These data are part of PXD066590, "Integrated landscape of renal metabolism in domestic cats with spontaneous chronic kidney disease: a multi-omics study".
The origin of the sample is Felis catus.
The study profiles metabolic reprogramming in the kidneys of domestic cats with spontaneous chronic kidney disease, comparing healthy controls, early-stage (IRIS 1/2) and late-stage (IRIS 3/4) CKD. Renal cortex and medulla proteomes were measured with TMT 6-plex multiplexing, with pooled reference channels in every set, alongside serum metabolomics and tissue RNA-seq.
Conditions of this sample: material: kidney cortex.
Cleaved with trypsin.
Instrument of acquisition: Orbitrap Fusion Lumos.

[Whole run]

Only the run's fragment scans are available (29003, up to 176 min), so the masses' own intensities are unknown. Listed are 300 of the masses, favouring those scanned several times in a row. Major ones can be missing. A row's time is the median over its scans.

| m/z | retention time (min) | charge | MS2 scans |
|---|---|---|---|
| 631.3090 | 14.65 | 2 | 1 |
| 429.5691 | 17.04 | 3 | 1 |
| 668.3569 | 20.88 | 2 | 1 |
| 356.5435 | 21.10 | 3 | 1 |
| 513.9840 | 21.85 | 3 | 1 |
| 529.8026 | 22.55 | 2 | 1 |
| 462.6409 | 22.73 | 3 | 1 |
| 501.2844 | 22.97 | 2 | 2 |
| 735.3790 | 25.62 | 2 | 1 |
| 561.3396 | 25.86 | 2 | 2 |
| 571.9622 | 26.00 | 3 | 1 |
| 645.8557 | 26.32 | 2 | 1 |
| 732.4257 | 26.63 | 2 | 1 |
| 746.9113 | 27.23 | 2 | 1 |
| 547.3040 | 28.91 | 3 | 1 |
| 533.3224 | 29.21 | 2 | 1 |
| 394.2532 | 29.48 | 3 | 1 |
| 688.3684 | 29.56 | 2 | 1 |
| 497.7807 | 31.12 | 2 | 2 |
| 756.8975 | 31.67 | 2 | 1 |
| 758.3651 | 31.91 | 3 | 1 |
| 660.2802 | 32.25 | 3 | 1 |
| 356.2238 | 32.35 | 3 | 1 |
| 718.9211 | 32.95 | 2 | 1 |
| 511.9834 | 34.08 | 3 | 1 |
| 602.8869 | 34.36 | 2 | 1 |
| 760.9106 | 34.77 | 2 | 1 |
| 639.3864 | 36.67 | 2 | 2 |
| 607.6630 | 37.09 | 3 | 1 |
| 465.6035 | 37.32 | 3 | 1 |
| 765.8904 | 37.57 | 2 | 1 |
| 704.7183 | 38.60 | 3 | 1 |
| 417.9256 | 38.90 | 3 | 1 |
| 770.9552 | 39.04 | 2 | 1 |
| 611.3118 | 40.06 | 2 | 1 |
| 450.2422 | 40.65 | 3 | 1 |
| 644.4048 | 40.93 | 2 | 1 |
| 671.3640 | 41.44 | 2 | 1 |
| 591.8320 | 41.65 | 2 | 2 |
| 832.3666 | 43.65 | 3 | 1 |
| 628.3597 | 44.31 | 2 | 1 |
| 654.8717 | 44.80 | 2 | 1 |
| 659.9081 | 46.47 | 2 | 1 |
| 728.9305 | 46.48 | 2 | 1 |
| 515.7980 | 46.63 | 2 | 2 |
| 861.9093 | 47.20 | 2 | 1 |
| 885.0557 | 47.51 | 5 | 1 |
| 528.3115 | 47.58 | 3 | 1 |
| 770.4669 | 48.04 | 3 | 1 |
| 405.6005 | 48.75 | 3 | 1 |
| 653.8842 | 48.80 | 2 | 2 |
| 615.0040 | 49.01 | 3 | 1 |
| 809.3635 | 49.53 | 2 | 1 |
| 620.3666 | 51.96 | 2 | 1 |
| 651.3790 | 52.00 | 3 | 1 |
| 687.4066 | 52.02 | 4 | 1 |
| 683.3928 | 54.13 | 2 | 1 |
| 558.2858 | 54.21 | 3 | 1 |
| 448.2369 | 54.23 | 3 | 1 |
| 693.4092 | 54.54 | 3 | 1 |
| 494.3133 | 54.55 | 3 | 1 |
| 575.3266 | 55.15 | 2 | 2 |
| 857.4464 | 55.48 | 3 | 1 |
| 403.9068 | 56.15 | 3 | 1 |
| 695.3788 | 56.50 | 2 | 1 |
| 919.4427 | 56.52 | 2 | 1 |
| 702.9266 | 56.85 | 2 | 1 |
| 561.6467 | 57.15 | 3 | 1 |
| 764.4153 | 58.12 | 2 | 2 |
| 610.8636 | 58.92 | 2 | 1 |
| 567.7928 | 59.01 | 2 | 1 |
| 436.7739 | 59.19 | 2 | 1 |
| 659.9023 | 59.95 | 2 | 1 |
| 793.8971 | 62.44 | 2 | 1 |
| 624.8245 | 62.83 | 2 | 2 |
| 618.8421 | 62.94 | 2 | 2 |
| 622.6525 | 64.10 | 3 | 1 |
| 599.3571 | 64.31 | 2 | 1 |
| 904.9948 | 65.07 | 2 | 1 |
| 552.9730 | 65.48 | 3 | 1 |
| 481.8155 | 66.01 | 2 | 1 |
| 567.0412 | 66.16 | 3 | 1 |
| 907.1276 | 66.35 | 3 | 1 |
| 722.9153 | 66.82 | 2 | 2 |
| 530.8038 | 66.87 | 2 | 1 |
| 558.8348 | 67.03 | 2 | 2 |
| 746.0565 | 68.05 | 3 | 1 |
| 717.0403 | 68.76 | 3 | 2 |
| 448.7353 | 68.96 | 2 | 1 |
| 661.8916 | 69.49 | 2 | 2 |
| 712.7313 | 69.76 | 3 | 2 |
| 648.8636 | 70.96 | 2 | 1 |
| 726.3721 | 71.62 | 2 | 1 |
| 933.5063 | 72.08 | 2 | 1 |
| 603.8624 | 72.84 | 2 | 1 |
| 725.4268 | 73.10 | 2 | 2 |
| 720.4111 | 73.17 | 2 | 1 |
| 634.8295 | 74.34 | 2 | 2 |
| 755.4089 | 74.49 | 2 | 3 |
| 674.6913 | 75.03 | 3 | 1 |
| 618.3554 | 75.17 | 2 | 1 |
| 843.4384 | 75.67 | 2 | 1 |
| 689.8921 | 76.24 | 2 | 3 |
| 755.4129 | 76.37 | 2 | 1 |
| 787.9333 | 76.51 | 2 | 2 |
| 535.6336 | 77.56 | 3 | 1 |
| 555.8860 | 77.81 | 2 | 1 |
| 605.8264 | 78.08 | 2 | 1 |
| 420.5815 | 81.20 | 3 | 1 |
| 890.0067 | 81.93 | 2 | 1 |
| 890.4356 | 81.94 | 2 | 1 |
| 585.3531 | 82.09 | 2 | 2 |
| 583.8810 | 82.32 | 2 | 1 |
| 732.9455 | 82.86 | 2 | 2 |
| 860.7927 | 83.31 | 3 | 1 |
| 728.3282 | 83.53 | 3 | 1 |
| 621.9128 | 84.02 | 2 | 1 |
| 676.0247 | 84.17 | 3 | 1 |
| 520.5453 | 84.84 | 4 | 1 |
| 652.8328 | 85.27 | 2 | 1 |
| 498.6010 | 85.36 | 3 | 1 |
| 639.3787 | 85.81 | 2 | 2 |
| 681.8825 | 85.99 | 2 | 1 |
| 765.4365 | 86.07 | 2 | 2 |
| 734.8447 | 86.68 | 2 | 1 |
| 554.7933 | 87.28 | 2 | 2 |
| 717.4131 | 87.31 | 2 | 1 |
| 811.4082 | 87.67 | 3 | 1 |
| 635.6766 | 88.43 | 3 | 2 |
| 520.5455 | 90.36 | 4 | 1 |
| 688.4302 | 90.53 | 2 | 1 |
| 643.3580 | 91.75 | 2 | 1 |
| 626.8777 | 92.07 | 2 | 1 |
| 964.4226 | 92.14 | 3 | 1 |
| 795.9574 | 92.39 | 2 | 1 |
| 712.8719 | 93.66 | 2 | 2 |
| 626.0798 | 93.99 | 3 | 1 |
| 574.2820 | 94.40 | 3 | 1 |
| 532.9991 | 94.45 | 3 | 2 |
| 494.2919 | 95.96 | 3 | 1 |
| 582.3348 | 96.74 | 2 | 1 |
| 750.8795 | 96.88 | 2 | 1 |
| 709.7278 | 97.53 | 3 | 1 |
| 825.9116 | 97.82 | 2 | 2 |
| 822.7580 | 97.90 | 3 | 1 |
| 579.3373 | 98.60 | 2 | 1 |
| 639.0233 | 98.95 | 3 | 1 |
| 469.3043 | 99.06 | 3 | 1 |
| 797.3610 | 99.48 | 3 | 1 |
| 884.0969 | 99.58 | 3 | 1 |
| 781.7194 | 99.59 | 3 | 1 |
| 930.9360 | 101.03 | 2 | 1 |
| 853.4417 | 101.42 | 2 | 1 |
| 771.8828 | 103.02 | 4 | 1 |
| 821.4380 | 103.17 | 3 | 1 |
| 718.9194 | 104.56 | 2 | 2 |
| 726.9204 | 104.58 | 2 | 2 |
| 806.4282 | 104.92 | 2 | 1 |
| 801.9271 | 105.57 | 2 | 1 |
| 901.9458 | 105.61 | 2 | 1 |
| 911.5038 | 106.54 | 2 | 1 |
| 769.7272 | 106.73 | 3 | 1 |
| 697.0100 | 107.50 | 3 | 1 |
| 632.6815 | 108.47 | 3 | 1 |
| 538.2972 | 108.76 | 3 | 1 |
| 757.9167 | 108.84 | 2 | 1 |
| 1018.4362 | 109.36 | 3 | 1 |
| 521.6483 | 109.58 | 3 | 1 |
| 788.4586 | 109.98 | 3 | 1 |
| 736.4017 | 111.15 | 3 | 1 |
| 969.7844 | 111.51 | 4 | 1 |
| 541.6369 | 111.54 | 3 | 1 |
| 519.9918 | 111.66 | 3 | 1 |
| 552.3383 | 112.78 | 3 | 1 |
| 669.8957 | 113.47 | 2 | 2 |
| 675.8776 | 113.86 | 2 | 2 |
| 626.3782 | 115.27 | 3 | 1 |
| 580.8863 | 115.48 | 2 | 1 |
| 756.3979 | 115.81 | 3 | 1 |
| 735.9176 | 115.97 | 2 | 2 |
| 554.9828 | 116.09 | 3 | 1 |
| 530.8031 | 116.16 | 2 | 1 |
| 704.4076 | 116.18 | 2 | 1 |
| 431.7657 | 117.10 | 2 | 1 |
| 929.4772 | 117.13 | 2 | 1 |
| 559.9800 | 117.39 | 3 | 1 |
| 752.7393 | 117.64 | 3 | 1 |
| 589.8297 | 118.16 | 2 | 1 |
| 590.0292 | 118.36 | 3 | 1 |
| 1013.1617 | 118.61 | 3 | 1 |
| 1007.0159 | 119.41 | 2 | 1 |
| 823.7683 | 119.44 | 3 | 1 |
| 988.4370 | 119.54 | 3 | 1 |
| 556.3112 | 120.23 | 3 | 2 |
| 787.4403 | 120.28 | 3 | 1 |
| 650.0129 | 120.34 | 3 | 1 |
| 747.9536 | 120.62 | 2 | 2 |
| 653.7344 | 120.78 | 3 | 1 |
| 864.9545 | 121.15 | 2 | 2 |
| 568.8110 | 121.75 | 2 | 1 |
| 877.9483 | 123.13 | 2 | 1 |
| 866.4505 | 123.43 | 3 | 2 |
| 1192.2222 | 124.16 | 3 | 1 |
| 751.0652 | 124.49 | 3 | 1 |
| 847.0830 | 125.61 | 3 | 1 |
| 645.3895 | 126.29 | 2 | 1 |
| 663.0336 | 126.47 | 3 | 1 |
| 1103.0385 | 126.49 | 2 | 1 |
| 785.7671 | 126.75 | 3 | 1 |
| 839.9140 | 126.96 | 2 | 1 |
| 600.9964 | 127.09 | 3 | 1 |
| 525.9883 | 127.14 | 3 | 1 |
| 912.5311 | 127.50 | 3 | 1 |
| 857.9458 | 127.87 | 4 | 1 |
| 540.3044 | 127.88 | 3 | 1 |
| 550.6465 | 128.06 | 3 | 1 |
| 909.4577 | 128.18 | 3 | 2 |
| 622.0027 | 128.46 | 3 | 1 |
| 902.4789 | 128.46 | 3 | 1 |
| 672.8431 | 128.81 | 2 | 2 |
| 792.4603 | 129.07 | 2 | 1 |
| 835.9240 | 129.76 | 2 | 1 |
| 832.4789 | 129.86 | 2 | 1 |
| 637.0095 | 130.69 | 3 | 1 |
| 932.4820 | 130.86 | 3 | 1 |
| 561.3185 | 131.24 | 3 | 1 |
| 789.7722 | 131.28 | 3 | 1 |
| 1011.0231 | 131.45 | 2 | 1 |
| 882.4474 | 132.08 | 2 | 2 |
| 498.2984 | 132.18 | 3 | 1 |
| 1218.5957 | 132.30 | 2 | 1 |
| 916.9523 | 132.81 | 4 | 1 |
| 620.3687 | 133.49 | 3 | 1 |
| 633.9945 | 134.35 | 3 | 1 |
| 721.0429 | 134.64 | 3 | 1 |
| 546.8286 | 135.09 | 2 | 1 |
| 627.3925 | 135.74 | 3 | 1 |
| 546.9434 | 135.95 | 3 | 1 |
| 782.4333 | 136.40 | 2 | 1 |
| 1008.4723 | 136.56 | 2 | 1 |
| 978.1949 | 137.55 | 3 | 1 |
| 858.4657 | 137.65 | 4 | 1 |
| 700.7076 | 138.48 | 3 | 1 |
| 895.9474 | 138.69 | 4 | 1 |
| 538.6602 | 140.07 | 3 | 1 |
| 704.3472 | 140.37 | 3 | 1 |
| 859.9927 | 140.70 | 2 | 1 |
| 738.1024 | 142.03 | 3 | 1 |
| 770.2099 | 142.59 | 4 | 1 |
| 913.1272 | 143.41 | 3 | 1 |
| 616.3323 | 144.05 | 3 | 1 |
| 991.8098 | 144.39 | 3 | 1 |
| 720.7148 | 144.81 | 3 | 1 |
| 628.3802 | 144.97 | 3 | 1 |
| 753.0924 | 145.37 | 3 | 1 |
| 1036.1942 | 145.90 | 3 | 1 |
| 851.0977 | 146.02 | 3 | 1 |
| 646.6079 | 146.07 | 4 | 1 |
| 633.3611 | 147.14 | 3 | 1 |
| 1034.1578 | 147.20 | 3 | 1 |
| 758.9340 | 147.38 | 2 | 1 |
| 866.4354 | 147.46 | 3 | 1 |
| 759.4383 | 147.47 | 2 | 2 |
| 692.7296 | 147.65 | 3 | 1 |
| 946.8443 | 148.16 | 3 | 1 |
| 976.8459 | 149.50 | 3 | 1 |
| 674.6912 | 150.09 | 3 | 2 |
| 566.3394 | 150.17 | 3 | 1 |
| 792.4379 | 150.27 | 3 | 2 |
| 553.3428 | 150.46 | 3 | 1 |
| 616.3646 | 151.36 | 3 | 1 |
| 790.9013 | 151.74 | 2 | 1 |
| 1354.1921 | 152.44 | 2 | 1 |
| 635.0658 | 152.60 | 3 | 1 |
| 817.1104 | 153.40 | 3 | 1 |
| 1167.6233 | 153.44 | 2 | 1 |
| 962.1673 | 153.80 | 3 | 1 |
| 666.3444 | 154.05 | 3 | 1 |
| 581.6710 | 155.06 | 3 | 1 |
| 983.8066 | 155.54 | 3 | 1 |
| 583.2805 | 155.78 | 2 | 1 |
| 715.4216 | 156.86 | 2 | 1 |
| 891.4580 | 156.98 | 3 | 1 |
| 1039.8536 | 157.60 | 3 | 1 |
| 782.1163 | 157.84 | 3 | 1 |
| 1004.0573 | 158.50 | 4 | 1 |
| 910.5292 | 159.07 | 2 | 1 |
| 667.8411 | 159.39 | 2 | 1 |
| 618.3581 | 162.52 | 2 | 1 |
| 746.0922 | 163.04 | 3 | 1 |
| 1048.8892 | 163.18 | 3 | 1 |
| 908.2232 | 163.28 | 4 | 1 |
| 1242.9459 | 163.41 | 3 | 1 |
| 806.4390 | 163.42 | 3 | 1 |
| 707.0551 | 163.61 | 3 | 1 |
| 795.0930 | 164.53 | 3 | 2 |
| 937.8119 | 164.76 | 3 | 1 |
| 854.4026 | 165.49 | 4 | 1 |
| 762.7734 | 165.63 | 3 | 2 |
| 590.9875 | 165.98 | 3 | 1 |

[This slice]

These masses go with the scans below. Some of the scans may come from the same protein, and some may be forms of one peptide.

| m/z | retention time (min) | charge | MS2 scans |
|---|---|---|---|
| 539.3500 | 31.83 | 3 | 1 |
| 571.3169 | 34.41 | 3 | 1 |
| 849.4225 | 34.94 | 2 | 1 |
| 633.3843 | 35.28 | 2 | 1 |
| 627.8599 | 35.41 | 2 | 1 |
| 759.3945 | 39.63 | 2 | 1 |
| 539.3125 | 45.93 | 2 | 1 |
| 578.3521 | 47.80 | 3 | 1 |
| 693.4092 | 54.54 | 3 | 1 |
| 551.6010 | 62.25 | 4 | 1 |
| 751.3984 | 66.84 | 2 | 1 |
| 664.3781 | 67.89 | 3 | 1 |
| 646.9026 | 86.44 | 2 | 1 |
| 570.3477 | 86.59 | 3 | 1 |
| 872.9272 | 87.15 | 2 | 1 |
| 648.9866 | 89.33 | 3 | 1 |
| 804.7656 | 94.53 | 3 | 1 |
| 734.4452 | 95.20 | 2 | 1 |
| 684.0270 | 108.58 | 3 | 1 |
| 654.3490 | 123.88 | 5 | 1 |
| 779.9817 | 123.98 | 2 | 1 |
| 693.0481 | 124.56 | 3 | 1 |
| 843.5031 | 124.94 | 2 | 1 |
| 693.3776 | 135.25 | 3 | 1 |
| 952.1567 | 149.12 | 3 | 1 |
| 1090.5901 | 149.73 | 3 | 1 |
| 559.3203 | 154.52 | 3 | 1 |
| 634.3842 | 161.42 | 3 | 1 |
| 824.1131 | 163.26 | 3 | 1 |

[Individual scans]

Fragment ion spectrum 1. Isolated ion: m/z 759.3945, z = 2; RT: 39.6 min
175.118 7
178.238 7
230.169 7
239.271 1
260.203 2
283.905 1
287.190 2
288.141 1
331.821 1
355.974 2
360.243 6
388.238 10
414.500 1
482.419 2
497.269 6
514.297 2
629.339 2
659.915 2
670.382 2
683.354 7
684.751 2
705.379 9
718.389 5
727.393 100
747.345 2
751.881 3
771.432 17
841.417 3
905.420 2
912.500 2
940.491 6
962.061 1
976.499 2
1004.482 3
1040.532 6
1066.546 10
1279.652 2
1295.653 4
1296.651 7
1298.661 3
Best match: [TMT6plex]-GTPM[Oxidation]DTGVPLER (prob. 99%)
Protein: pyruvate carboxylase (PC, A0ABI8ASF2)
Labelled peaks: 175.118 -> y1, 514.297 -> y4, 670.382 -> y6, 771.432 -> y7, 287.190 -> b1, 388.238 -> b2, 747.345 -> b5, 905.420 -> b7, 1004.482 -> b8, 497.269 -> y4-NH3, 1066.546 -> y10-CH4SO, 683.354 -> b5-CH4SO, 841.417 -> b7-CH4SO, 940.491 -> b8-CH4SO, 360.243 -> a2, 976.499 -> a8, 727.393 -> precursor-CH4SO++, 230.169 -> intact tag

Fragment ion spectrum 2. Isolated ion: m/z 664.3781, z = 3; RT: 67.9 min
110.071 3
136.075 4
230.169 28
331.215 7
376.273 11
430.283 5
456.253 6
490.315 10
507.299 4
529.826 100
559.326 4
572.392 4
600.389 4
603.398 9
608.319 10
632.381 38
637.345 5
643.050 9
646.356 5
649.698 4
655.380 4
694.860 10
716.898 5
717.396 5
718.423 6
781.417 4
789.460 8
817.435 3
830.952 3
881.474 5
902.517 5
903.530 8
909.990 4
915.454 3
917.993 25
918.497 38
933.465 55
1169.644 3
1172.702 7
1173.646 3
Best match: [TMT6plex]-TVESATDIRADINK[TMT6plex] (prob. 99%)
Protein: Lysosome-associated membrane glycoprotein 1 (LAMP1, A0ABI8A9Y9)
Labelled peaks: 376.273 -> y1, 490.315 -> y2, 603.398 -> y3, 718.423 -> y4, 789.460 -> y5, 529.826 -> y7++, 716.898 -> y11++, 781.417 -> y12++, 830.952 -> y13++, 331.215 -> b1, 430.283 -> b2, 559.326 -> b3, 646.356 -> b4, 717.396 -> b5, 933.465 -> b7, 637.345 -> b10++, 694.860 -> b11++, 915.454 -> b7-H2O, 456.253 -> int DIRA, 230.169 -> intact tag

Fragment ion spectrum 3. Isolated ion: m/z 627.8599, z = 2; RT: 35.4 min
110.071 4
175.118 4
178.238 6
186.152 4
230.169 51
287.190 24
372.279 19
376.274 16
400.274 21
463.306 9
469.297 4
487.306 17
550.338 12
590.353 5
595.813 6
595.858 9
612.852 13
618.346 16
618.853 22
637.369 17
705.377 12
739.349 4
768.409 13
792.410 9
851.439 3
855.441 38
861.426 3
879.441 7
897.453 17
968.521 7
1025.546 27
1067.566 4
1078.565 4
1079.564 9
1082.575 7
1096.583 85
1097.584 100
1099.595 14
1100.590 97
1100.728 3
Best match: [TMT6plex]-GISMSSSK[TMT6plex] (prob. 99%)
Protein: Talin 1 (TLN1, A0ABI7X3T2)
Labelled peaks: 376.274 -> y1, 463.306 -> y2, 550.338 -> y3, 637.369 -> y4, 768.409 -> y5, 855.441 -> y6, 968.521 -> y7, 287.190 -> b1, 400.274 -> b2, 487.306 -> b3, 618.346 -> b4, 705.377 -> b5, 792.410 -> b6, 879.441 -> b7, 469.297 -> b3-H2O, 861.426 -> b7-H2O, 372.279 -> a2, 590.353 -> a4, 618.853 -> precursor-H2O++, 230.169 -> intact tag

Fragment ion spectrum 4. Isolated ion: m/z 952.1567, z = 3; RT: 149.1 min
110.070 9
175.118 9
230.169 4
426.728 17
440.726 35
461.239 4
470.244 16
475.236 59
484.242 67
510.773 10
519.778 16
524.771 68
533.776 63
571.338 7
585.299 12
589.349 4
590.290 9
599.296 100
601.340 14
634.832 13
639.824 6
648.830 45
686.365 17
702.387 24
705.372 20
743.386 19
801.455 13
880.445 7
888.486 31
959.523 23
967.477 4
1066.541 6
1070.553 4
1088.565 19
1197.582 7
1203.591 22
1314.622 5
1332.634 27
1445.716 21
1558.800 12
Best match: [TMT6plex]-VQNN[Deamidated]GHSVMVLLEDEASVTGGGLAAR (prob. 98%)
Protein: Carbonic anhydrase (CA4, A0ABI7XS31)
Labelled peaks: 175.118 -> y1, 601.340 -> y7, 702.387 -> y8, 801.455 -> y9, 888.486 -> y10, 959.523 -> y11, 1088.565 -> y12, 1203.591 -> y13, 1332.634 -> y14, 1445.716 -> y15, 1558.800 -> y16, 571.338 -> b3, 686.365 -> b4, 743.386 -> b5, 880.445 -> b6, 440.726 -> b6++, 967.477 -> b7, 484.242 -> b7++, 1066.541 -> b8, 533.776 -> b8++, 1197.582 -> b9, 599.296 -> b9++, 648.830 -> b10++, 705.372 -> b11++, 1070.553 -> y12-H2O, 1314.622 -> y14-H2O, 475.236 -> b7-H2O++, 524.771 -> b8-H2O++, 590.290 -> b9-H2O++, 639.824 -> b10-H2O++, 110.070 -> Imm-H, 230.169 -> intact tag

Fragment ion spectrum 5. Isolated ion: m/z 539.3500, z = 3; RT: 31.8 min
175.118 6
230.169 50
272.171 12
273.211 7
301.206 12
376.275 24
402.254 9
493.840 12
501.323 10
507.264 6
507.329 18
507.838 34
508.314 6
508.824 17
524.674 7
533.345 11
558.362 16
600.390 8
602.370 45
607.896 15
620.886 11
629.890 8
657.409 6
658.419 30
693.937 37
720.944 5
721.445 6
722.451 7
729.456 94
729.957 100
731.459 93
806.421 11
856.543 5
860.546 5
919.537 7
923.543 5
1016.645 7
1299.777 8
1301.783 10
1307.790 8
Best match: [TMT6plex]-ATVVGK[TMT6plex]PEK[TMT6plex] (prob. 99%)
Protein: Haloacid dehalogenase-like hydrolase domain-containing protein 2 (HDHD2, A0ABI7XPW8)
Labelled peaks: 376.275 -> y1, 602.370 -> y3, 1016.645 -> y5, 508.824 -> y5++, 558.362 -> y6++, 607.896 -> y7++, 658.419 -> y8++, 301.206 -> b1, 402.254 -> b2, 501.323 -> b3, 600.390 -> b4, 657.409 -> b5, 507.838 -> b6++, 620.886 -> b8++, 273.211 -> a1, 533.345 -> precursor-H2O+++, 230.169 -> intact tag

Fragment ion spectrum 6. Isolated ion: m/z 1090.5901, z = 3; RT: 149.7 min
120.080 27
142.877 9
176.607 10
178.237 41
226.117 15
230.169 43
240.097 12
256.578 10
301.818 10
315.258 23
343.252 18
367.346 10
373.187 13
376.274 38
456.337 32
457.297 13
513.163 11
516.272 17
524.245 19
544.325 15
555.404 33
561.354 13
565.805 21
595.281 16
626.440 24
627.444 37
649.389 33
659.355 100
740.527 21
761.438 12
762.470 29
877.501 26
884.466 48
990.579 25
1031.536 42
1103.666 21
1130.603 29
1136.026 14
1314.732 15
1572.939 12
Best match: [TMT6plex]-LNSDPQFVLAQNVGTTHDLLDIC[Carbamidomethyl]LK[TMT6plex] (prob. 99%)
Protein: Bleomycin hydrolase (BLMH, A0ABI8A9U7)
Labelled peaks: 376.274 -> y1, 649.389 -> y3, 762.470 -> y4, 877.501 -> y5, 990.579 -> y6, 1103.666 -> y7, 343.252 -> b1, 457.297 -> b2, 544.325 -> b3, 659.355 -> b4, 884.466 -> b6, 1031.536 -> b7, 1130.603 -> b8, 1314.732 -> b10, 315.258 -> a1, 226.117 -> int PQ, 373.187 -> int PQF, 120.080 -> Imm-F, 230.169 -> intact tag

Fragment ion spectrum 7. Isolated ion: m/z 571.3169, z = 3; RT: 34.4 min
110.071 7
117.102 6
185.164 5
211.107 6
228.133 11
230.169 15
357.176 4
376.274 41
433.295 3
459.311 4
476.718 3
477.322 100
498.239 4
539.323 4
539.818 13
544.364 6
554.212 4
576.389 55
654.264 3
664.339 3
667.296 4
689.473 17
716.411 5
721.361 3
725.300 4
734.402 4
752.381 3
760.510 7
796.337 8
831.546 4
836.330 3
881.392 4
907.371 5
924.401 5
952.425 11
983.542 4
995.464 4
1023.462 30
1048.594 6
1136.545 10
Best match: VQELGHGC[Carbamidomethyl]AALVTK[TMT6plex] (prob. 99%)
Protein: Talin 1 (TLN1, A0ABI7X3T2)
Labelled peaks: 376.274 -> y1, 477.322 -> y2, 576.389 -> y3, 689.473 -> y4, 760.510 -> y5, 831.546 -> y6, 1048.594 -> y8, 228.133 -> b2, 357.176 -> b3, 664.339 -> b6, 721.361 -> b7, 881.392 -> b8, 952.425 -> b9, 476.718 -> b9++, 1023.462 -> b10, 1136.545 -> b11, 459.311 -> y2-H2O, 211.107 -> b2-NH3, 995.464 -> a10, 110.071 -> Imm-H, 230.169 -> intact tag

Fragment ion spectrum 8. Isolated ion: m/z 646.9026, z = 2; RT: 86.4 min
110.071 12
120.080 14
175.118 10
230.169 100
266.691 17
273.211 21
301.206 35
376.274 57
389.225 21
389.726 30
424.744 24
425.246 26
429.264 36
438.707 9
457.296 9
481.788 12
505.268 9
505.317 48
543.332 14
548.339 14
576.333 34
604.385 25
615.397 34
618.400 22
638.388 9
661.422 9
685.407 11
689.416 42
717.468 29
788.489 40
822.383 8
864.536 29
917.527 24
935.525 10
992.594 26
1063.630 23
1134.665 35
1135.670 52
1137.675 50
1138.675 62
Best match: [TMT6plex]-AQFLVEK[TMT6plex] (prob. 99%)
Protein: Prohibitin (PHB2, A0ABI7YQ03)
Labelled peaks: 376.274 -> y1, 505.317 -> y2, 604.385 -> y3, 717.468 -> y4, 864.536 -> y5, 992.594 -> y6, 301.206 -> b1, 429.264 -> b2, 576.333 -> b3, 689.416 -> b4, 788.489 -> b5, 917.527 -> b6, 273.211 -> a1, 548.339 -> a3, 661.422 -> a4, 638.388 -> precursor-NH3++, 120.080 -> Imm-F, 230.169 -> intact tag

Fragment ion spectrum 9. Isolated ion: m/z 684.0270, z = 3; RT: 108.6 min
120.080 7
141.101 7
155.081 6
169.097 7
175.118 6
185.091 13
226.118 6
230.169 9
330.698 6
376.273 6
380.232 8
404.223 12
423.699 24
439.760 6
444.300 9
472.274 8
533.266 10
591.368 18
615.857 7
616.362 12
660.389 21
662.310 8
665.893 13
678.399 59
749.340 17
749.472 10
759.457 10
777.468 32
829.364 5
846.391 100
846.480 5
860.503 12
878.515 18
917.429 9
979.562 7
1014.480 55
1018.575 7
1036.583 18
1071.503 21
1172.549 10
Best match: [TMT6plex]-LTFSVTTGPAPSEEAGTR (prob. 99%)
Protein: Protein-glutamine gamma-glutamyltransferase 2 (TGM2, A0ABI7XZM1)
Labelled peaks: 175.118 -> y1, 404.223 -> y4, 533.266 -> y5, 662.310 -> y6, 749.340 -> y7, 846.391 -> y8, 423.699 -> y8++, 917.429 -> y9, 1014.480 -> y10, 1071.503 -> y11, 1172.549 -> y12, 444.300 -> b2, 591.368 -> b3, 678.399 -> b4, 777.468 -> b5, 878.515 -> b6, 979.562 -> b7, 1036.583 -> b8, 829.364 -> y8-NH3, 660.389 -> b4-H2O, 759.457 -> b5-H2O, 860.503 -> b6-H2O, 1018.575 -> b8-H2O, 749.472 -> a5, 141.101 -> int PA-CO, 155.081 -> int GP, 169.097 -> int PA, 185.091 -> int PS, 226.118 -> int GPA, 120.080 -> Imm-F, 230.169 -> intact tag

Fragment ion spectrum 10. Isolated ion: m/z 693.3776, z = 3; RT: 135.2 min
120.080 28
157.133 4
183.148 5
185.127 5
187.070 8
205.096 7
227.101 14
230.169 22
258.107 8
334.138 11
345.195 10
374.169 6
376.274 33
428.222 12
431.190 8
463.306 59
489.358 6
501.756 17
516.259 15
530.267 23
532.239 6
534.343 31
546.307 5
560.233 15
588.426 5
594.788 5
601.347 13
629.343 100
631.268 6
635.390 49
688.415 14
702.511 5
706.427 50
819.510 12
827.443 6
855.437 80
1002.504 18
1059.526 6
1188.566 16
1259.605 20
Best match: [TMT6plex]-N[Deamidated]GNLPEFGEAIATASK[TMT6plex] (prob. 98%)
Protein: Talin 1 (TLN1, A0ABI7X3T2)
Labelled peaks: 376.274 -> y1, 463.306 -> y2, 534.343 -> y3, 635.390 -> y4, 706.427 -> y5, 819.510 -> y6, 345.195 -> b1, 516.259 -> b3, 629.343 -> b4, 855.437 -> b6, 1002.504 -> b7, 1059.526 -> b8, 1188.566 -> b9, 1259.605 -> b10, 688.415 -> y5-H2O, 601.347 -> a4, 827.443 -> a6, 157.133 -> int AI-CO, 185.127 -> int AI, 187.070 -> int GE, 205.096 -> int FG, 227.101 -> int PE, 258.107 -> int GEA, 334.138 -> int EFG, 374.169 -> int PEF, 431.190 -> int PEFG, 560.233 -> int PEFGE, 631.268 -> int PEFGEA, 120.080 -> Imm-F, 230.169 -> intact tag

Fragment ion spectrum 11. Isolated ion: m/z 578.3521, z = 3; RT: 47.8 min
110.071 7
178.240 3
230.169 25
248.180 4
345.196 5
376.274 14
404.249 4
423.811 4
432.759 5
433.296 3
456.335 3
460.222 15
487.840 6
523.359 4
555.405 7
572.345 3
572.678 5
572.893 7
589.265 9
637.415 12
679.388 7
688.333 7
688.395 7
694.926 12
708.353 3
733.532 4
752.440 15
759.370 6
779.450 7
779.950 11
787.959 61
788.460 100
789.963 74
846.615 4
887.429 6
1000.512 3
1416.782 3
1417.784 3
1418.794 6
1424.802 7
Best match: [TMT6plex]-DDEVAQLK[TMT6plex]K[TMT6plex] (prob. 99%)
Protein: L-lactate dehydrogenase (LDHB, A0ABI7YQD8)
Labelled peaks: 376.274 -> y1, 733.532 -> y2, 846.615 -> y3, 423.811 -> y3++, 487.840 -> y4++, 523.359 -> y5++, 572.893 -> y6++, 637.415 -> y7++, 694.926 -> y8++, 345.196 -> b1, 460.222 -> b2, 589.265 -> b3, 688.333 -> b4, 759.370 -> b5, 887.429 -> b6, 1000.512 -> b7, 679.388 -> b8++, 572.345 -> precursor-H2O+++, 572.678 -> precursor-NH3+++, 230.169 -> intact tag

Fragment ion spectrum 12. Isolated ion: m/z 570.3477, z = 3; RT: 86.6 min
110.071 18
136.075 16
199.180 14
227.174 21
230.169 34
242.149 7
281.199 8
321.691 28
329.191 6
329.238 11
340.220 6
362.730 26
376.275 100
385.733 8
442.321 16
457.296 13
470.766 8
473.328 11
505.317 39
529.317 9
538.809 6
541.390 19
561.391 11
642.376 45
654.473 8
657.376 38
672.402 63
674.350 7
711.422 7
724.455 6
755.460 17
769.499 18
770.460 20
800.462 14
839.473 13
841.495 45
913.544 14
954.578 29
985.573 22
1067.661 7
Best match: [TMT6plex]-LGEQIAIIHEK[TMT6plex] (prob. 99%)
Protein: Utrophin (UTRN, A0ABI7X2K6)
Labelled peaks: 376.275 -> y1, 505.317 -> y2, 642.376 -> y3, 321.691 -> y3++, 755.460 -> y4, 529.317 -> b3, 657.376 -> b4, 770.460 -> b5, 841.495 -> b6, 954.578 -> b7, 1067.661 -> b8, 199.180 -> int II-CO, 227.174 -> int II, 242.149 -> int QI, 110.071 -> Imm-H, 230.169 -> intact tag

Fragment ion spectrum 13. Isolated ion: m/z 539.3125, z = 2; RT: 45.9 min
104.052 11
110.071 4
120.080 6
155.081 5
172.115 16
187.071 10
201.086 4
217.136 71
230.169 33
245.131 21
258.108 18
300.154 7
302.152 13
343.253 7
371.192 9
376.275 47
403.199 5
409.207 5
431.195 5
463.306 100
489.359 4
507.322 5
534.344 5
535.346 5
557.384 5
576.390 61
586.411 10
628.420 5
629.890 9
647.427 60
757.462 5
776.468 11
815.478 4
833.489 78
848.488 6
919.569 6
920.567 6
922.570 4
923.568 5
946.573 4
Best match: MLGEALSK[TMT6plex] (prob. 99%)
Protein: Prohibitin (PHB2, A0ABI7YQ03)
Labelled peaks: 376.275 -> y1, 463.306 -> y2, 576.390 -> y3, 647.427 -> y4, 776.468 -> y5, 833.489 -> y6, 946.573 -> y7, 245.131 -> b2, 302.152 -> b3, 431.195 -> b4, 815.478 -> y6-H2O, 217.136 -> a2, 403.199 -> a4, 187.071 -> int GE, 201.086 -> int EA, 258.108 -> int GEA, 300.154 -> int LGE, 371.192 -> int LGEA, 104.052 -> Imm-M, 230.169 -> intact tag

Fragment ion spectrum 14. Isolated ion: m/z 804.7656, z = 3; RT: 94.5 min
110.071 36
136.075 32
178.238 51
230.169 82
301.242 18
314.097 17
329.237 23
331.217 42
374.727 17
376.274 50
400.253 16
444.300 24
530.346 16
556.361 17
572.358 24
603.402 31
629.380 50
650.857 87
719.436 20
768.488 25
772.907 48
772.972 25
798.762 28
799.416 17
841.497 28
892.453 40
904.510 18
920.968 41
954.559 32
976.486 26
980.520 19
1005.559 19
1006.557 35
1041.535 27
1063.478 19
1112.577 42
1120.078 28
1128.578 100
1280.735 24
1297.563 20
Best match: [TMT6plex]-TIQGPPSSDYIFERESK[TMT6plex] (prob. 90%)
Protein: Ornithine aminotransferase (OAT, A0ABI7WPF8)
Labelled peaks: 376.274 -> y1, 374.727 -> y4++, 650.857 -> y8++, 892.453 -> y13++, 920.968 -> y14++, 1041.535 -> y16++, 331.217 -> b1, 444.300 -> b2, 572.358 -> b3, 629.380 -> b4, 1112.577 -> b9, 1006.557 -> y6-H2O, 976.486 -> y15-NH3++, 980.520 -> b8-NH3, 798.762 -> precursor-H2O+++, 136.075 -> Imm-Y, 230.169 -> intact tag

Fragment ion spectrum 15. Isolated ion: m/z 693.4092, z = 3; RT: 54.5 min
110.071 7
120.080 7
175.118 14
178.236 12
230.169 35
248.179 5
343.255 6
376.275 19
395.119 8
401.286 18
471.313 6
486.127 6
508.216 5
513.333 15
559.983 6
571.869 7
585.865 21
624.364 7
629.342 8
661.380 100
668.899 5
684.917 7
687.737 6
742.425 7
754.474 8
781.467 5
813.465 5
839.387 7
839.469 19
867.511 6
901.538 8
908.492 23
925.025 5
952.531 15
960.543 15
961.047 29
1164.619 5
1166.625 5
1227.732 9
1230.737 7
Best match: [TMT6plex]-DNGLLAK[TMT6plex]PTHGDIIR (prob. 99%)
Protein: Ornithine aminotransferase (OAT, A0ABI7WPF8)
Labelled peaks: 175.118 -> y1, 401.286 -> y3, 908.492 -> y8, 668.899 -> y10++, 867.511 -> y14++, 629.342 -> b4, 742.425 -> b5, 813.465 -> b6, 585.865 -> b7++, 684.917 -> b9++, 839.469 -> b12++, 687.737 -> precursor-NH3+++, 508.216 -> int PTHGD, 110.071 -> Imm-H, 230.169 -> intact tag

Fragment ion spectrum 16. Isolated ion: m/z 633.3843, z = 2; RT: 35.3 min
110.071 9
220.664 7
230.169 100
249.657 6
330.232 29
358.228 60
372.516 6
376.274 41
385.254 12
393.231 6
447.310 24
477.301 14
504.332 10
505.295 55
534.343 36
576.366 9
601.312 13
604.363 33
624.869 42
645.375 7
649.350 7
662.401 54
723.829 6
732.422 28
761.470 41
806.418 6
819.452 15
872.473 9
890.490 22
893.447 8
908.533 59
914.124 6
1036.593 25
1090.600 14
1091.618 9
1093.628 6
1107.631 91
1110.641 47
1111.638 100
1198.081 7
Best match: [TMT6plex]-QFVQSAK[TMT6plex] (prob. 99%)
Protein: Talin 1 (TLN1, A0ABI7X3T2)
Labelled peaks: 376.274 -> y1, 447.310 -> y2, 534.343 -> y3, 662.401 -> y4, 761.470 -> y5, 908.533 -> y6, 358.228 -> b1, 505.295 -> b2, 604.363 -> b3, 732.422 -> b4, 819.452 -> b5, 890.490 -> b6, 645.375 -> y4-NH3, 872.473 -> b6-H2O, 330.232 -> a1, 477.301 -> a2, 576.366 -> a3, 624.869 -> precursor-NH3++, 230.169 -> intact tag

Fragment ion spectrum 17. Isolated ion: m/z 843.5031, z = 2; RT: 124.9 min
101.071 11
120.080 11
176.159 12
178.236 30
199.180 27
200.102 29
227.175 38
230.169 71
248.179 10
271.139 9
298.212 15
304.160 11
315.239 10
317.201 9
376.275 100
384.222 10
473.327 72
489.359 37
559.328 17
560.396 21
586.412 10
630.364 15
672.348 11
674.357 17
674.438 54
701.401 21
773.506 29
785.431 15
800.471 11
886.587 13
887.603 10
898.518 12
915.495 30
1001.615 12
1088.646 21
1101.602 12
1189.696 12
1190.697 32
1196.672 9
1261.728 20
Best match: ILAQATSDLVNAIK[TMT6plex] (prob. 99%)
Protein: Talin 1 (TLN1, A0ABI7X3T2)
Labelled peaks: 376.275 -> y1, 489.359 -> y2, 560.396 -> y3, 674.438 -> y4, 773.506 -> y5, 886.587 -> y6, 1001.615 -> y7, 1088.646 -> y8, 1189.696 -> y9, 227.175 -> b2, 298.212 -> b3, 199.180 -> a2, 200.102 -> int AQ, 271.139 -> int AQA, 384.222 -> int LAQA, 101.071 -> Imm-Q, 230.169 -> intact tag

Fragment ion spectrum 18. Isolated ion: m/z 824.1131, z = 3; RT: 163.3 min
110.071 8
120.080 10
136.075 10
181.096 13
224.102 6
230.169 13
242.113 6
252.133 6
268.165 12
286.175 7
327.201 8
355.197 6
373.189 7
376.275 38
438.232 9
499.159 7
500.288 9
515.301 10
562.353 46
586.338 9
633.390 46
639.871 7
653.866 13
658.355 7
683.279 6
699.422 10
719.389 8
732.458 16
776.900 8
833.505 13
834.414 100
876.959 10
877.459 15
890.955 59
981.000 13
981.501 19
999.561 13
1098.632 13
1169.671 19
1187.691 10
Best match: ATLVC[Carbamidomethyl]LISDFYPSGLTVAWK[TMT6plex] (prob. 90%)
Protein: Ig-like domain-containing protein (A0ABI7XR57)
Labelled peaks: 376.275 -> y1, 562.353 -> y2, 633.390 -> y3, 732.458 -> y4, 833.505 -> y5, 1187.691 -> y9, 286.175 -> b3, 658.355 -> b6, 268.165 -> b3-H2O, 224.102 -> int PSG-H2O, 242.113 -> int PSG, 355.197 -> int PSGL, 373.189 -> int LVC[Carbamidomethyl], 120.080 -> Imm-F, 136.075 -> Imm-Y, 230.169 -> intact tag

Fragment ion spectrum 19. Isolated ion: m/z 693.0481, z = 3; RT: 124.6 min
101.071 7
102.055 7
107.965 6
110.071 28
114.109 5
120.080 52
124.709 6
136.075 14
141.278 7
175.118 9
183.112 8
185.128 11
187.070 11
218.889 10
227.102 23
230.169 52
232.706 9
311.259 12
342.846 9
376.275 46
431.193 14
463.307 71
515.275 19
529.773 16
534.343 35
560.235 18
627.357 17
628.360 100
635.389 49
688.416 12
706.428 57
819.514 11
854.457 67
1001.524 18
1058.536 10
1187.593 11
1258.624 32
Relative to scan 10, this peptide measures about 0.99 Da lighter. Shared peaks include scan 10's y1, y2, y3, y4, y5 and y6. Shifted by that mass: scan 10's b3 to 515.275, b4 to 628.360, b6 to 854.457, b7 to 1001.524, b8 to 1058.536.
Best match: [TMT6plex]-NGNLPEFGEAIATASK[TMT6plex] (prob. 99%)
Protein: Talin 1 (TLN1, A0ABI7X3T2)
Labelled peaks: 376.275 -> y1, 463.307 -> y2, 534.343 -> y3, 635.389 -> y4, 706.428 -> y5, 819.514 -> y6, 515.275 -> b3, 628.360 -> b4, 854.457 -> b6, 1001.524 -> b7, 1058.536 -> b8, 1187.593 -> b9, 1258.624 -> b10, 688.416 -> y5-H2O, 185.128 -> int AI, 187.070 -> int GE, 227.102 -> int PE, 431.193 -> int PEFG, 560.235 -> int PEFGE, 102.055 -> Imm-E, 120.080 -> Imm-F, 230.169 -> intact tag

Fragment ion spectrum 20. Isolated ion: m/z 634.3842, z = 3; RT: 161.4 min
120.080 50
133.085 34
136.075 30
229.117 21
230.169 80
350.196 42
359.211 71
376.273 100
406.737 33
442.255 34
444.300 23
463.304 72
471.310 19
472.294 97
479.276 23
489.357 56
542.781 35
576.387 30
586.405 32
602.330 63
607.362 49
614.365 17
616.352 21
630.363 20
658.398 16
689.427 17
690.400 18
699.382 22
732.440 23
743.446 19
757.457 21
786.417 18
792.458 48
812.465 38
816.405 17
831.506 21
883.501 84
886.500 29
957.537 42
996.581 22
Best match: [TMT6plex]-SGLDPLAILSEISK[TMT6plex] (prob. 99%)
Protein: Thyroid hormone receptor interactor 10 (TRIP10, A0ABI8ASS8)
Labelled peaks: 376.273 -> y1, 463.304 -> y2, 576.387 -> y3, 792.458 -> y5, 602.330 -> b4, 699.382 -> b5, 812.465 -> b6, 883.501 -> b7, 996.581 -> b8, 230.169 -> intact tag

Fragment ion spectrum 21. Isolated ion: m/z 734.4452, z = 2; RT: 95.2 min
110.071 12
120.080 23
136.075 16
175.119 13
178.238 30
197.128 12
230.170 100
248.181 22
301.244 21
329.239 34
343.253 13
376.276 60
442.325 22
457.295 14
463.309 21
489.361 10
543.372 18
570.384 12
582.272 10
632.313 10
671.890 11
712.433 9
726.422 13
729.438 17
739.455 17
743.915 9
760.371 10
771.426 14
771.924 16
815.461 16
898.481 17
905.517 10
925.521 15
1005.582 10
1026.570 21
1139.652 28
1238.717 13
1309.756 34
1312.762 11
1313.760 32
Best match: [TMT6plex]-VLTGEYISK[TMT6plex] (prob. 99%)
Protein: Actin binding LIM protein 1 (ABLIM1, A0ABI7WTD5)
Labelled peaks: 376.276 -> y1, 463.309 -> y2, 739.455 -> y4, 925.521 -> y6, 1026.570 -> y7, 1139.652 -> y8, 329.239 -> b1, 442.325 -> b2, 543.372 -> b3, 729.438 -> b5, 1005.582 -> b7, 301.244 -> a1, 136.075 -> Imm-Y, 230.170 -> intact tag

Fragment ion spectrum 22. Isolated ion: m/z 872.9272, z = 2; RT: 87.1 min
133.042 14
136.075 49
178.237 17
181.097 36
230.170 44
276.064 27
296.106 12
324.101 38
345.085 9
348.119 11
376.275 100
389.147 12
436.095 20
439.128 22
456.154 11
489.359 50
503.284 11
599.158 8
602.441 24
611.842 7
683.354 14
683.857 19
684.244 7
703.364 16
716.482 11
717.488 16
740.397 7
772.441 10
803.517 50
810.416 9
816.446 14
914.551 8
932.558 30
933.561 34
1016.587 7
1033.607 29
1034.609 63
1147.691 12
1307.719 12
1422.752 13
Best match: YC[Carbamidomethyl]DC[Carbamidomethyl]LTESNLIK[TMT6plex] (prob. 99%)
Protein: Protein-glutamine gamma-glutamyltransferase 2 (TGM2, A0ABI7XZM1)
Labelled peaks: 376.275 -> y1, 489.359 -> y2, 602.441 -> y3, 716.482 -> y4, 803.517 -> y5, 932.558 -> y6, 1033.607 -> y7, 324.101 -> b2, 439.128 -> b3, 599.158 -> b4, 914.551 -> y6-H2O, 1016.587 -> y7-NH3, 296.106 -> a2, 276.064 -> int C[Carbamidomethyl]D, 389.147 -> int DC[Carbamidomethyl]L, 436.095 -> int C[Carbamidomethyl]DC[Carbamidomethyl], 133.042 -> Imm-C(cam), 136.075 -> Imm-Y, 230.170 -> intact tag, 933.561 -> y6 iso1

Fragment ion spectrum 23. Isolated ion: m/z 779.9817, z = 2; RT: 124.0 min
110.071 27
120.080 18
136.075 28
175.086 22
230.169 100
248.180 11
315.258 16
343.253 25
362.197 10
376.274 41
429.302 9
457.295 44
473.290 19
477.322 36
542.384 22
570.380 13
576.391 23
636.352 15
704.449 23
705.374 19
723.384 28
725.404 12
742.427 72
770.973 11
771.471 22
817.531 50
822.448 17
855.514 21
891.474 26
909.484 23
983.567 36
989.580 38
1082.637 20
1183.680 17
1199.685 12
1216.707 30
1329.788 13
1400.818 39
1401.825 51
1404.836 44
Best match: [TMT6plex]-LNIGDLQVTK[TMT6plex] (prob. 99%)
Protein: 26S proteasome non-ATPase regulatory subunit 13 (PSMD13, A0ABI7W4U7)
Labelled peaks: 376.274 -> y1, 477.322 -> y2, 576.391 -> y3, 704.449 -> y4, 817.531 -> y5, 989.580 -> y7, 1216.707 -> y9, 343.253 -> b1, 457.295 -> b2, 570.380 -> b3, 742.427 -> b5, 855.514 -> b6, 983.567 -> b7, 1082.637 -> b8, 1183.680 -> b9, 1199.685 -> y9-NH3, 725.404 -> b5-NH3, 315.258 -> a1, 429.302 -> a2, 542.384 -> a3, 770.973 -> precursor-H2O++, 771.471 -> precursor-NH3++, 230.169 -> intact tag

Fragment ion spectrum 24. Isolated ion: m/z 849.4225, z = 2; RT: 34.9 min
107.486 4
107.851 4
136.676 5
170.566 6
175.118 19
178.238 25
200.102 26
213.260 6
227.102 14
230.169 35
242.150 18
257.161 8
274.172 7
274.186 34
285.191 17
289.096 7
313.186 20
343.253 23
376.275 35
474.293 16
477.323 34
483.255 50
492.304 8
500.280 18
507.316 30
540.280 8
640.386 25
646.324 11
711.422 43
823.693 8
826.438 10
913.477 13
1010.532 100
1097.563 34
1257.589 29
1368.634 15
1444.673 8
Best match: AGALQC[Carbamidomethyl]SPSDAYTK[TMT6plex] (prob. 99%)
Protein: Talin 1 (TLN1, A0ABI7X3T2)
Labelled peaks: 376.275 -> y1, 477.323 -> y2, 640.386 -> y3, 711.422 -> y4, 913.477 -> y6, 1010.532 -> y7, 1097.563 -> y8, 1257.589 -> y9, 200.102 -> b3, 313.186 -> b4, 540.280 -> y8-H2O++, 1368.634 -> y10-NH3, 285.191 -> a4, 242.150 -> int LQ, 289.096 -> int QC[Carbamidomethyl], 230.169 -> intact tag

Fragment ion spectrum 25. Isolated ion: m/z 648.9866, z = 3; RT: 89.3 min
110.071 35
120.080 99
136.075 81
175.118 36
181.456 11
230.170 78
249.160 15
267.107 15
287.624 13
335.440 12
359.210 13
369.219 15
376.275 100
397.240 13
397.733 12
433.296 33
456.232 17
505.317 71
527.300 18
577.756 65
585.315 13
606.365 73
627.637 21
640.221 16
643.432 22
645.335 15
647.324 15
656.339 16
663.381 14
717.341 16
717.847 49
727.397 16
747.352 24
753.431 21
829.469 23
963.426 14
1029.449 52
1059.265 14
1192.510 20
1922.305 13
Best match: YLLHEEEDYFTEK[TMT6plex] (prob. 99%)
Protein: Dihydroxyacetone phosphate acyltransferase (GNPAT, A0ABI7XL19)
Labelled peaks: 376.275 -> y1, 505.317 -> y2, 606.365 -> y3, 753.431 -> y4, 527.300 -> b4, 656.339 -> b5, 1029.449 -> b8, 1192.510 -> b9, 249.160 -> a2, 267.107 -> int HE, 110.071 -> Imm-H, 120.080 -> Imm-F, 136.075 -> Imm-Y, 230.170 -> intact tag

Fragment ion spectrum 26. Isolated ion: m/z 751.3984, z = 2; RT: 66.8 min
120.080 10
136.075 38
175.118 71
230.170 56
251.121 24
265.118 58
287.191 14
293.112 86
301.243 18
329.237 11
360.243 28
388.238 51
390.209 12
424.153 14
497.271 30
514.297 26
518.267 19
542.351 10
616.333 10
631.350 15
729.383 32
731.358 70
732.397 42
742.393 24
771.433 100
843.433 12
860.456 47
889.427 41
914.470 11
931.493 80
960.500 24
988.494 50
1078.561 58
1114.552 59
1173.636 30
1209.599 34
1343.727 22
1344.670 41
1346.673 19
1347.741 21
Against scan 1, the neutral mass is about 15.99 Da lighter. Recurring here: that scan's b1, b2, y1, y4 and y7. Moved by the same mass: scan 1's b5 to 731.358, b7 to 889.427, b8 to 988.494.
Best match: [TMT6plex]-GTPMDTGVPLER (prob. 99%)
Protein: pyruvate carboxylase (PC, A0ABI8ASF2)
Labelled peaks: 175.118 -> y1, 514.297 -> y4, 771.433 -> y7, 1114.552 -> y10, 287.191 -> b1, 388.238 -> b2, 616.333 -> b4, 731.358 -> b5, 889.427 -> b7, 988.494 -> b8, 497.271 -> y4-NH3, 360.243 -> a2, 960.500 -> a8, 742.393 -> precursor-H2O++, 230.170 -> intact tag

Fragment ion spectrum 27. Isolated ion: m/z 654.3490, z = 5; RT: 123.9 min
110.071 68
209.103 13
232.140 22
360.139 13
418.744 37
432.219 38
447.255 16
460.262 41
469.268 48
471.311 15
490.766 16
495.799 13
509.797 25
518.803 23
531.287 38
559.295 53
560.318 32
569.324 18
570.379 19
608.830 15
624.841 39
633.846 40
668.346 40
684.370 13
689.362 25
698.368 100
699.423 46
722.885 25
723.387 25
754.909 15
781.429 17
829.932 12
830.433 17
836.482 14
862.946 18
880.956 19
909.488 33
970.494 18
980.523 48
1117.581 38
Best match: [TMT6plex]-LQVEHTVTEEITDVDLVHAQIHVAEGR (prob. 99%)
Protein: pyruvate carboxylase (PC, A0ABI8ASF2)
Labelled peaks: 232.140 -> y2, 432.219 -> y4, 531.287 -> y5, 668.346 -> y6, 781.429 -> y7, 909.488 -> y8, 980.523 -> y9, 490.766 -> y9++, 1117.581 -> y10, 559.295 -> y10++, 608.830 -> y11++, 722.885 -> y13++, 829.932 -> y15++, 471.311 -> b2, 570.379 -> b3, 699.423 -> b4, 836.482 -> b5, 418.744 -> b5++, 469.268 -> b6++, 518.803 -> b7++, 569.324 -> b8++, 633.846 -> b9++, 698.368 -> b10++, 754.909 -> b11++, 862.946 -> b13++, 460.262 -> b6-H2O++, 509.797 -> b7-H2O++, 560.318 -> b8-H2O++, 624.841 -> b9-H2O++, 689.362 -> b10-H2O++, 209.103 -> int HA, 360.139 -> int TEE, 110.071 -> Imm-H, 723.387 -> y13++ iso1, 830.433 -> y15++ iso1

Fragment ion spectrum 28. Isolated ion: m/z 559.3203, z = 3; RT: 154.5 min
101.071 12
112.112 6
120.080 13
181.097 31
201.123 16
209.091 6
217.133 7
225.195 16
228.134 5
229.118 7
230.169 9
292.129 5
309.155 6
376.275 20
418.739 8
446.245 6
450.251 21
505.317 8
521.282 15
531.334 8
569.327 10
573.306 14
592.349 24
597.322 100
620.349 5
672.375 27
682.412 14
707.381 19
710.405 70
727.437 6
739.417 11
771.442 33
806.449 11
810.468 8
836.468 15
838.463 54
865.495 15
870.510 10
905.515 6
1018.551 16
Best match: DLLNLSLAPFSEK[TMT6plex] (prob. 99%)
Protein: Protein-glutamine gamma-glutamyltransferase 2 (TGM2, A0ABI7XZM1)
Labelled peaks: 376.275 -> y1, 505.317 -> y2, 592.349 -> y3, 739.417 -> y4, 836.468 -> y5, 418.739 -> y5++, 229.118 -> b2, 569.327 -> b5, 201.123 -> a2, 120.080 -> Imm-F, 230.169 -> intact tag

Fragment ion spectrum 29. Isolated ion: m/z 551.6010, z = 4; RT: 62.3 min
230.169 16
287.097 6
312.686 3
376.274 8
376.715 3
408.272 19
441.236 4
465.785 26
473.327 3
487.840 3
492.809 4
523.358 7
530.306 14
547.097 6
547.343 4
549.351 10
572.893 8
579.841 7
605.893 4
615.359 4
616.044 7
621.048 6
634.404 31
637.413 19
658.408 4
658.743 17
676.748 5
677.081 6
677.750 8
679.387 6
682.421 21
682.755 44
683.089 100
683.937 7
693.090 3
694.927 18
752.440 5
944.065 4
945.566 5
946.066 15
Against scan 11, the neutral mass is about 470.34 Da heavier. Recurring here: scan 11's y1, y4++, y5++, y6++, y7++ and y8++.
Best match: [TMT6plex]-LK[TMT6plex]DDEVAQLK[TMT6plex]K[TMT6plex] (prob. 99%)
Protein: L-lactate dehydrogenase (LDHB, A0ABI7YQD8)
Labelled peaks: 376.274 -> y1, 487.840 -> y4++, 523.358 -> y5++, 572.893 -> y6++, 637.413 -> y7++, 694.927 -> y8++, 752.440 -> y9++, 621.048 -> y10+++, 408.272 -> b3++, 465.785 -> b4++, 530.306 -> b5++, 579.841 -> b6++, 615.359 -> b7++, 679.387 -> b8++, 547.097 -> precursor-H2O++++, 547.343 -> precursor-NH3++++, 230.169 -> intact tag

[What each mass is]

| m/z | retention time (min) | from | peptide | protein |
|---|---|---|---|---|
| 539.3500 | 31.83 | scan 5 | [TMT6plex]-ATVVGK[TMT6plex]PEK[TMT6plex] | HDHD2 |
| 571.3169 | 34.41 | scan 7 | VQELGHGC[Carbamidomethyl]AALVTK[TMT6plex] | TLN1 |
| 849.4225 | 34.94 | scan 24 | AGALQC[Carbamidomethyl]SPSDAYTK[TMT6plex] | TLN1 |
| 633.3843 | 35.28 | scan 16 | [TMT6plex]-QFVQSAK[TMT6plex] | TLN1 |
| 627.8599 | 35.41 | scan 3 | [TMT6plex]-GISMSSSK[TMT6plex] | TLN1 |
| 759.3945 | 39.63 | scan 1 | [TMT6plex]-GTPM[Oxidation]DTGVPLER | pyruvate carboxylase (A0ABI8ASF2) |
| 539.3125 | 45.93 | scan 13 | MLGEALSK[TMT6plex] | PHB2 |
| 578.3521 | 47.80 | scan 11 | [TMT6plex]-DDEVAQLK[TMT6plex]K[TMT6plex] | LDHB |
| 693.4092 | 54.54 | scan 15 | [TMT6plex]-DNGLLAK[TMT6plex]PTHGDIIR | OAT |
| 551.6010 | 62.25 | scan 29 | [TMT6plex]-LK[TMT6plex]DDEVAQLK[TMT6plex]K[TMT6plex] | LDHB |
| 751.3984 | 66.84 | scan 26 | [TMT6plex]-GTPMDTGVPLER | pyruvate carboxylase (A0ABI8ASF2) |
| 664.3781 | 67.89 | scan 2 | [TMT6plex]-TVESATDIRADINK[TMT6plex] | LAMP1 |
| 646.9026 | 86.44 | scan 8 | [TMT6plex]-AQFLVEK[TMT6plex] | PHB2 |
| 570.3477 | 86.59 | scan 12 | [TMT6plex]-LGEQIAIIHEK[TMT6plex] | UTRN |
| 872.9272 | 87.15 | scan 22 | YC[Carbamidomethyl]DC[Carbamidomethyl]LTESNLIK[TMT6plex] | TGM2 |
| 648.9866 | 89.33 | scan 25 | YLLHEEEDYFTEK[TMT6plex] | GNPAT |
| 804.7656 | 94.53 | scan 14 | [TMT6plex]-TIQGPPSSDYIFERESK[TMT6plex] | OAT |
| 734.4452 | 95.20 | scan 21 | [TMT6plex]-VLTGEYISK[TMT6plex] | ABLIM1 |
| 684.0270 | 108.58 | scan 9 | [TMT6plex]-LTFSVTTGPAPSEEAGTR | TGM2 |
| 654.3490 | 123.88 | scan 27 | [TMT6plex]-LQVEHTVTEEITDVDLVHAQIHVAEGR | pyruvate carboxylase (A0ABI8ASF2) |
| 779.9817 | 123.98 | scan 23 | [TMT6plex]-LNIGDLQVTK[TMT6plex] | PSMD13 |
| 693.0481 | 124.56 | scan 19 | [TMT6plex]-NGNLPEFGEAIATASK[TMT6plex] | TLN1 |
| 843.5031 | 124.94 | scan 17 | ILAQATSDLVNAIK[TMT6plex] | TLN1 |
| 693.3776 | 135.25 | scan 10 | [TMT6plex]-N[Deamidated]GNLPEFGEAIATASK[TMT6plex] | TLN1 |
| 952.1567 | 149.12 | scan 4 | [TMT6plex]-VQNN[Deamidated]GHSVMVLLEDEASVTGGGLAAR | CA4 |
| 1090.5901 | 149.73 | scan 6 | [TMT6plex]-LNSDPQFVLAQNVGTTHDLLDIC[Carbamidomethyl]LK[TMT6plex] | BLMH |
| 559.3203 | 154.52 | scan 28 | DLLNLSLAPFSEK[TMT6plex] | TGM2 |
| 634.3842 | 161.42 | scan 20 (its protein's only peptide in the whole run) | [TMT6plex]-SGLDPLAILSEISK[TMT6plex] | TRIP10 (rests on one peptide) |
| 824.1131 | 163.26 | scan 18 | ATLVC[Carbamidomethyl]LISDFYPSGLTVAWK[TMT6plex] | Ig-like domain-containing protein (A0ABI7XR57) |

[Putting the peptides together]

- Scans 1, 26 and 27: 2 peptides of pyruvate carboxylase (PC, A0ABI8ASF2). These scans cover residues 394-420 and 884-895 of its 1243 residues.
- Scans 3, 7, 10, 16, 17, 19 and 24: 6 peptides of Talin 1 (TLN1, A0ABI7X3T2). These scans cover residues 828-841, 1307-1314, 1416-1431, 1524-1530 and 1920-1947 of its 2541 residues.
- Scans 8 and 13: 2 peptides of Prohibitin (PHB2, A0ABI7YQ03). These scans cover residues 210-216 and 237-244 of its 299 residues.
- Scans 9, 22 and 28: 3 peptides of Protein-glutamine gamma-glutamyltransferase 2 (TGM2, A0ABI7XZM1). These scans cover residues 160-177, 631-643 and 654-665 of its 790 residues.
- Scans 11 and 29: 2 peptides of L-lactate dehydrogenase (LDHB, A0ABI7YQD8). These scans cover residues 326-336 of its 351 residues.
- Scans 14 and 15: 2 peptides of Ornithine aminotransferase (OAT, A0ABI7WPF8). These scans cover residues 33-49 and 399-413 of its 439 residues.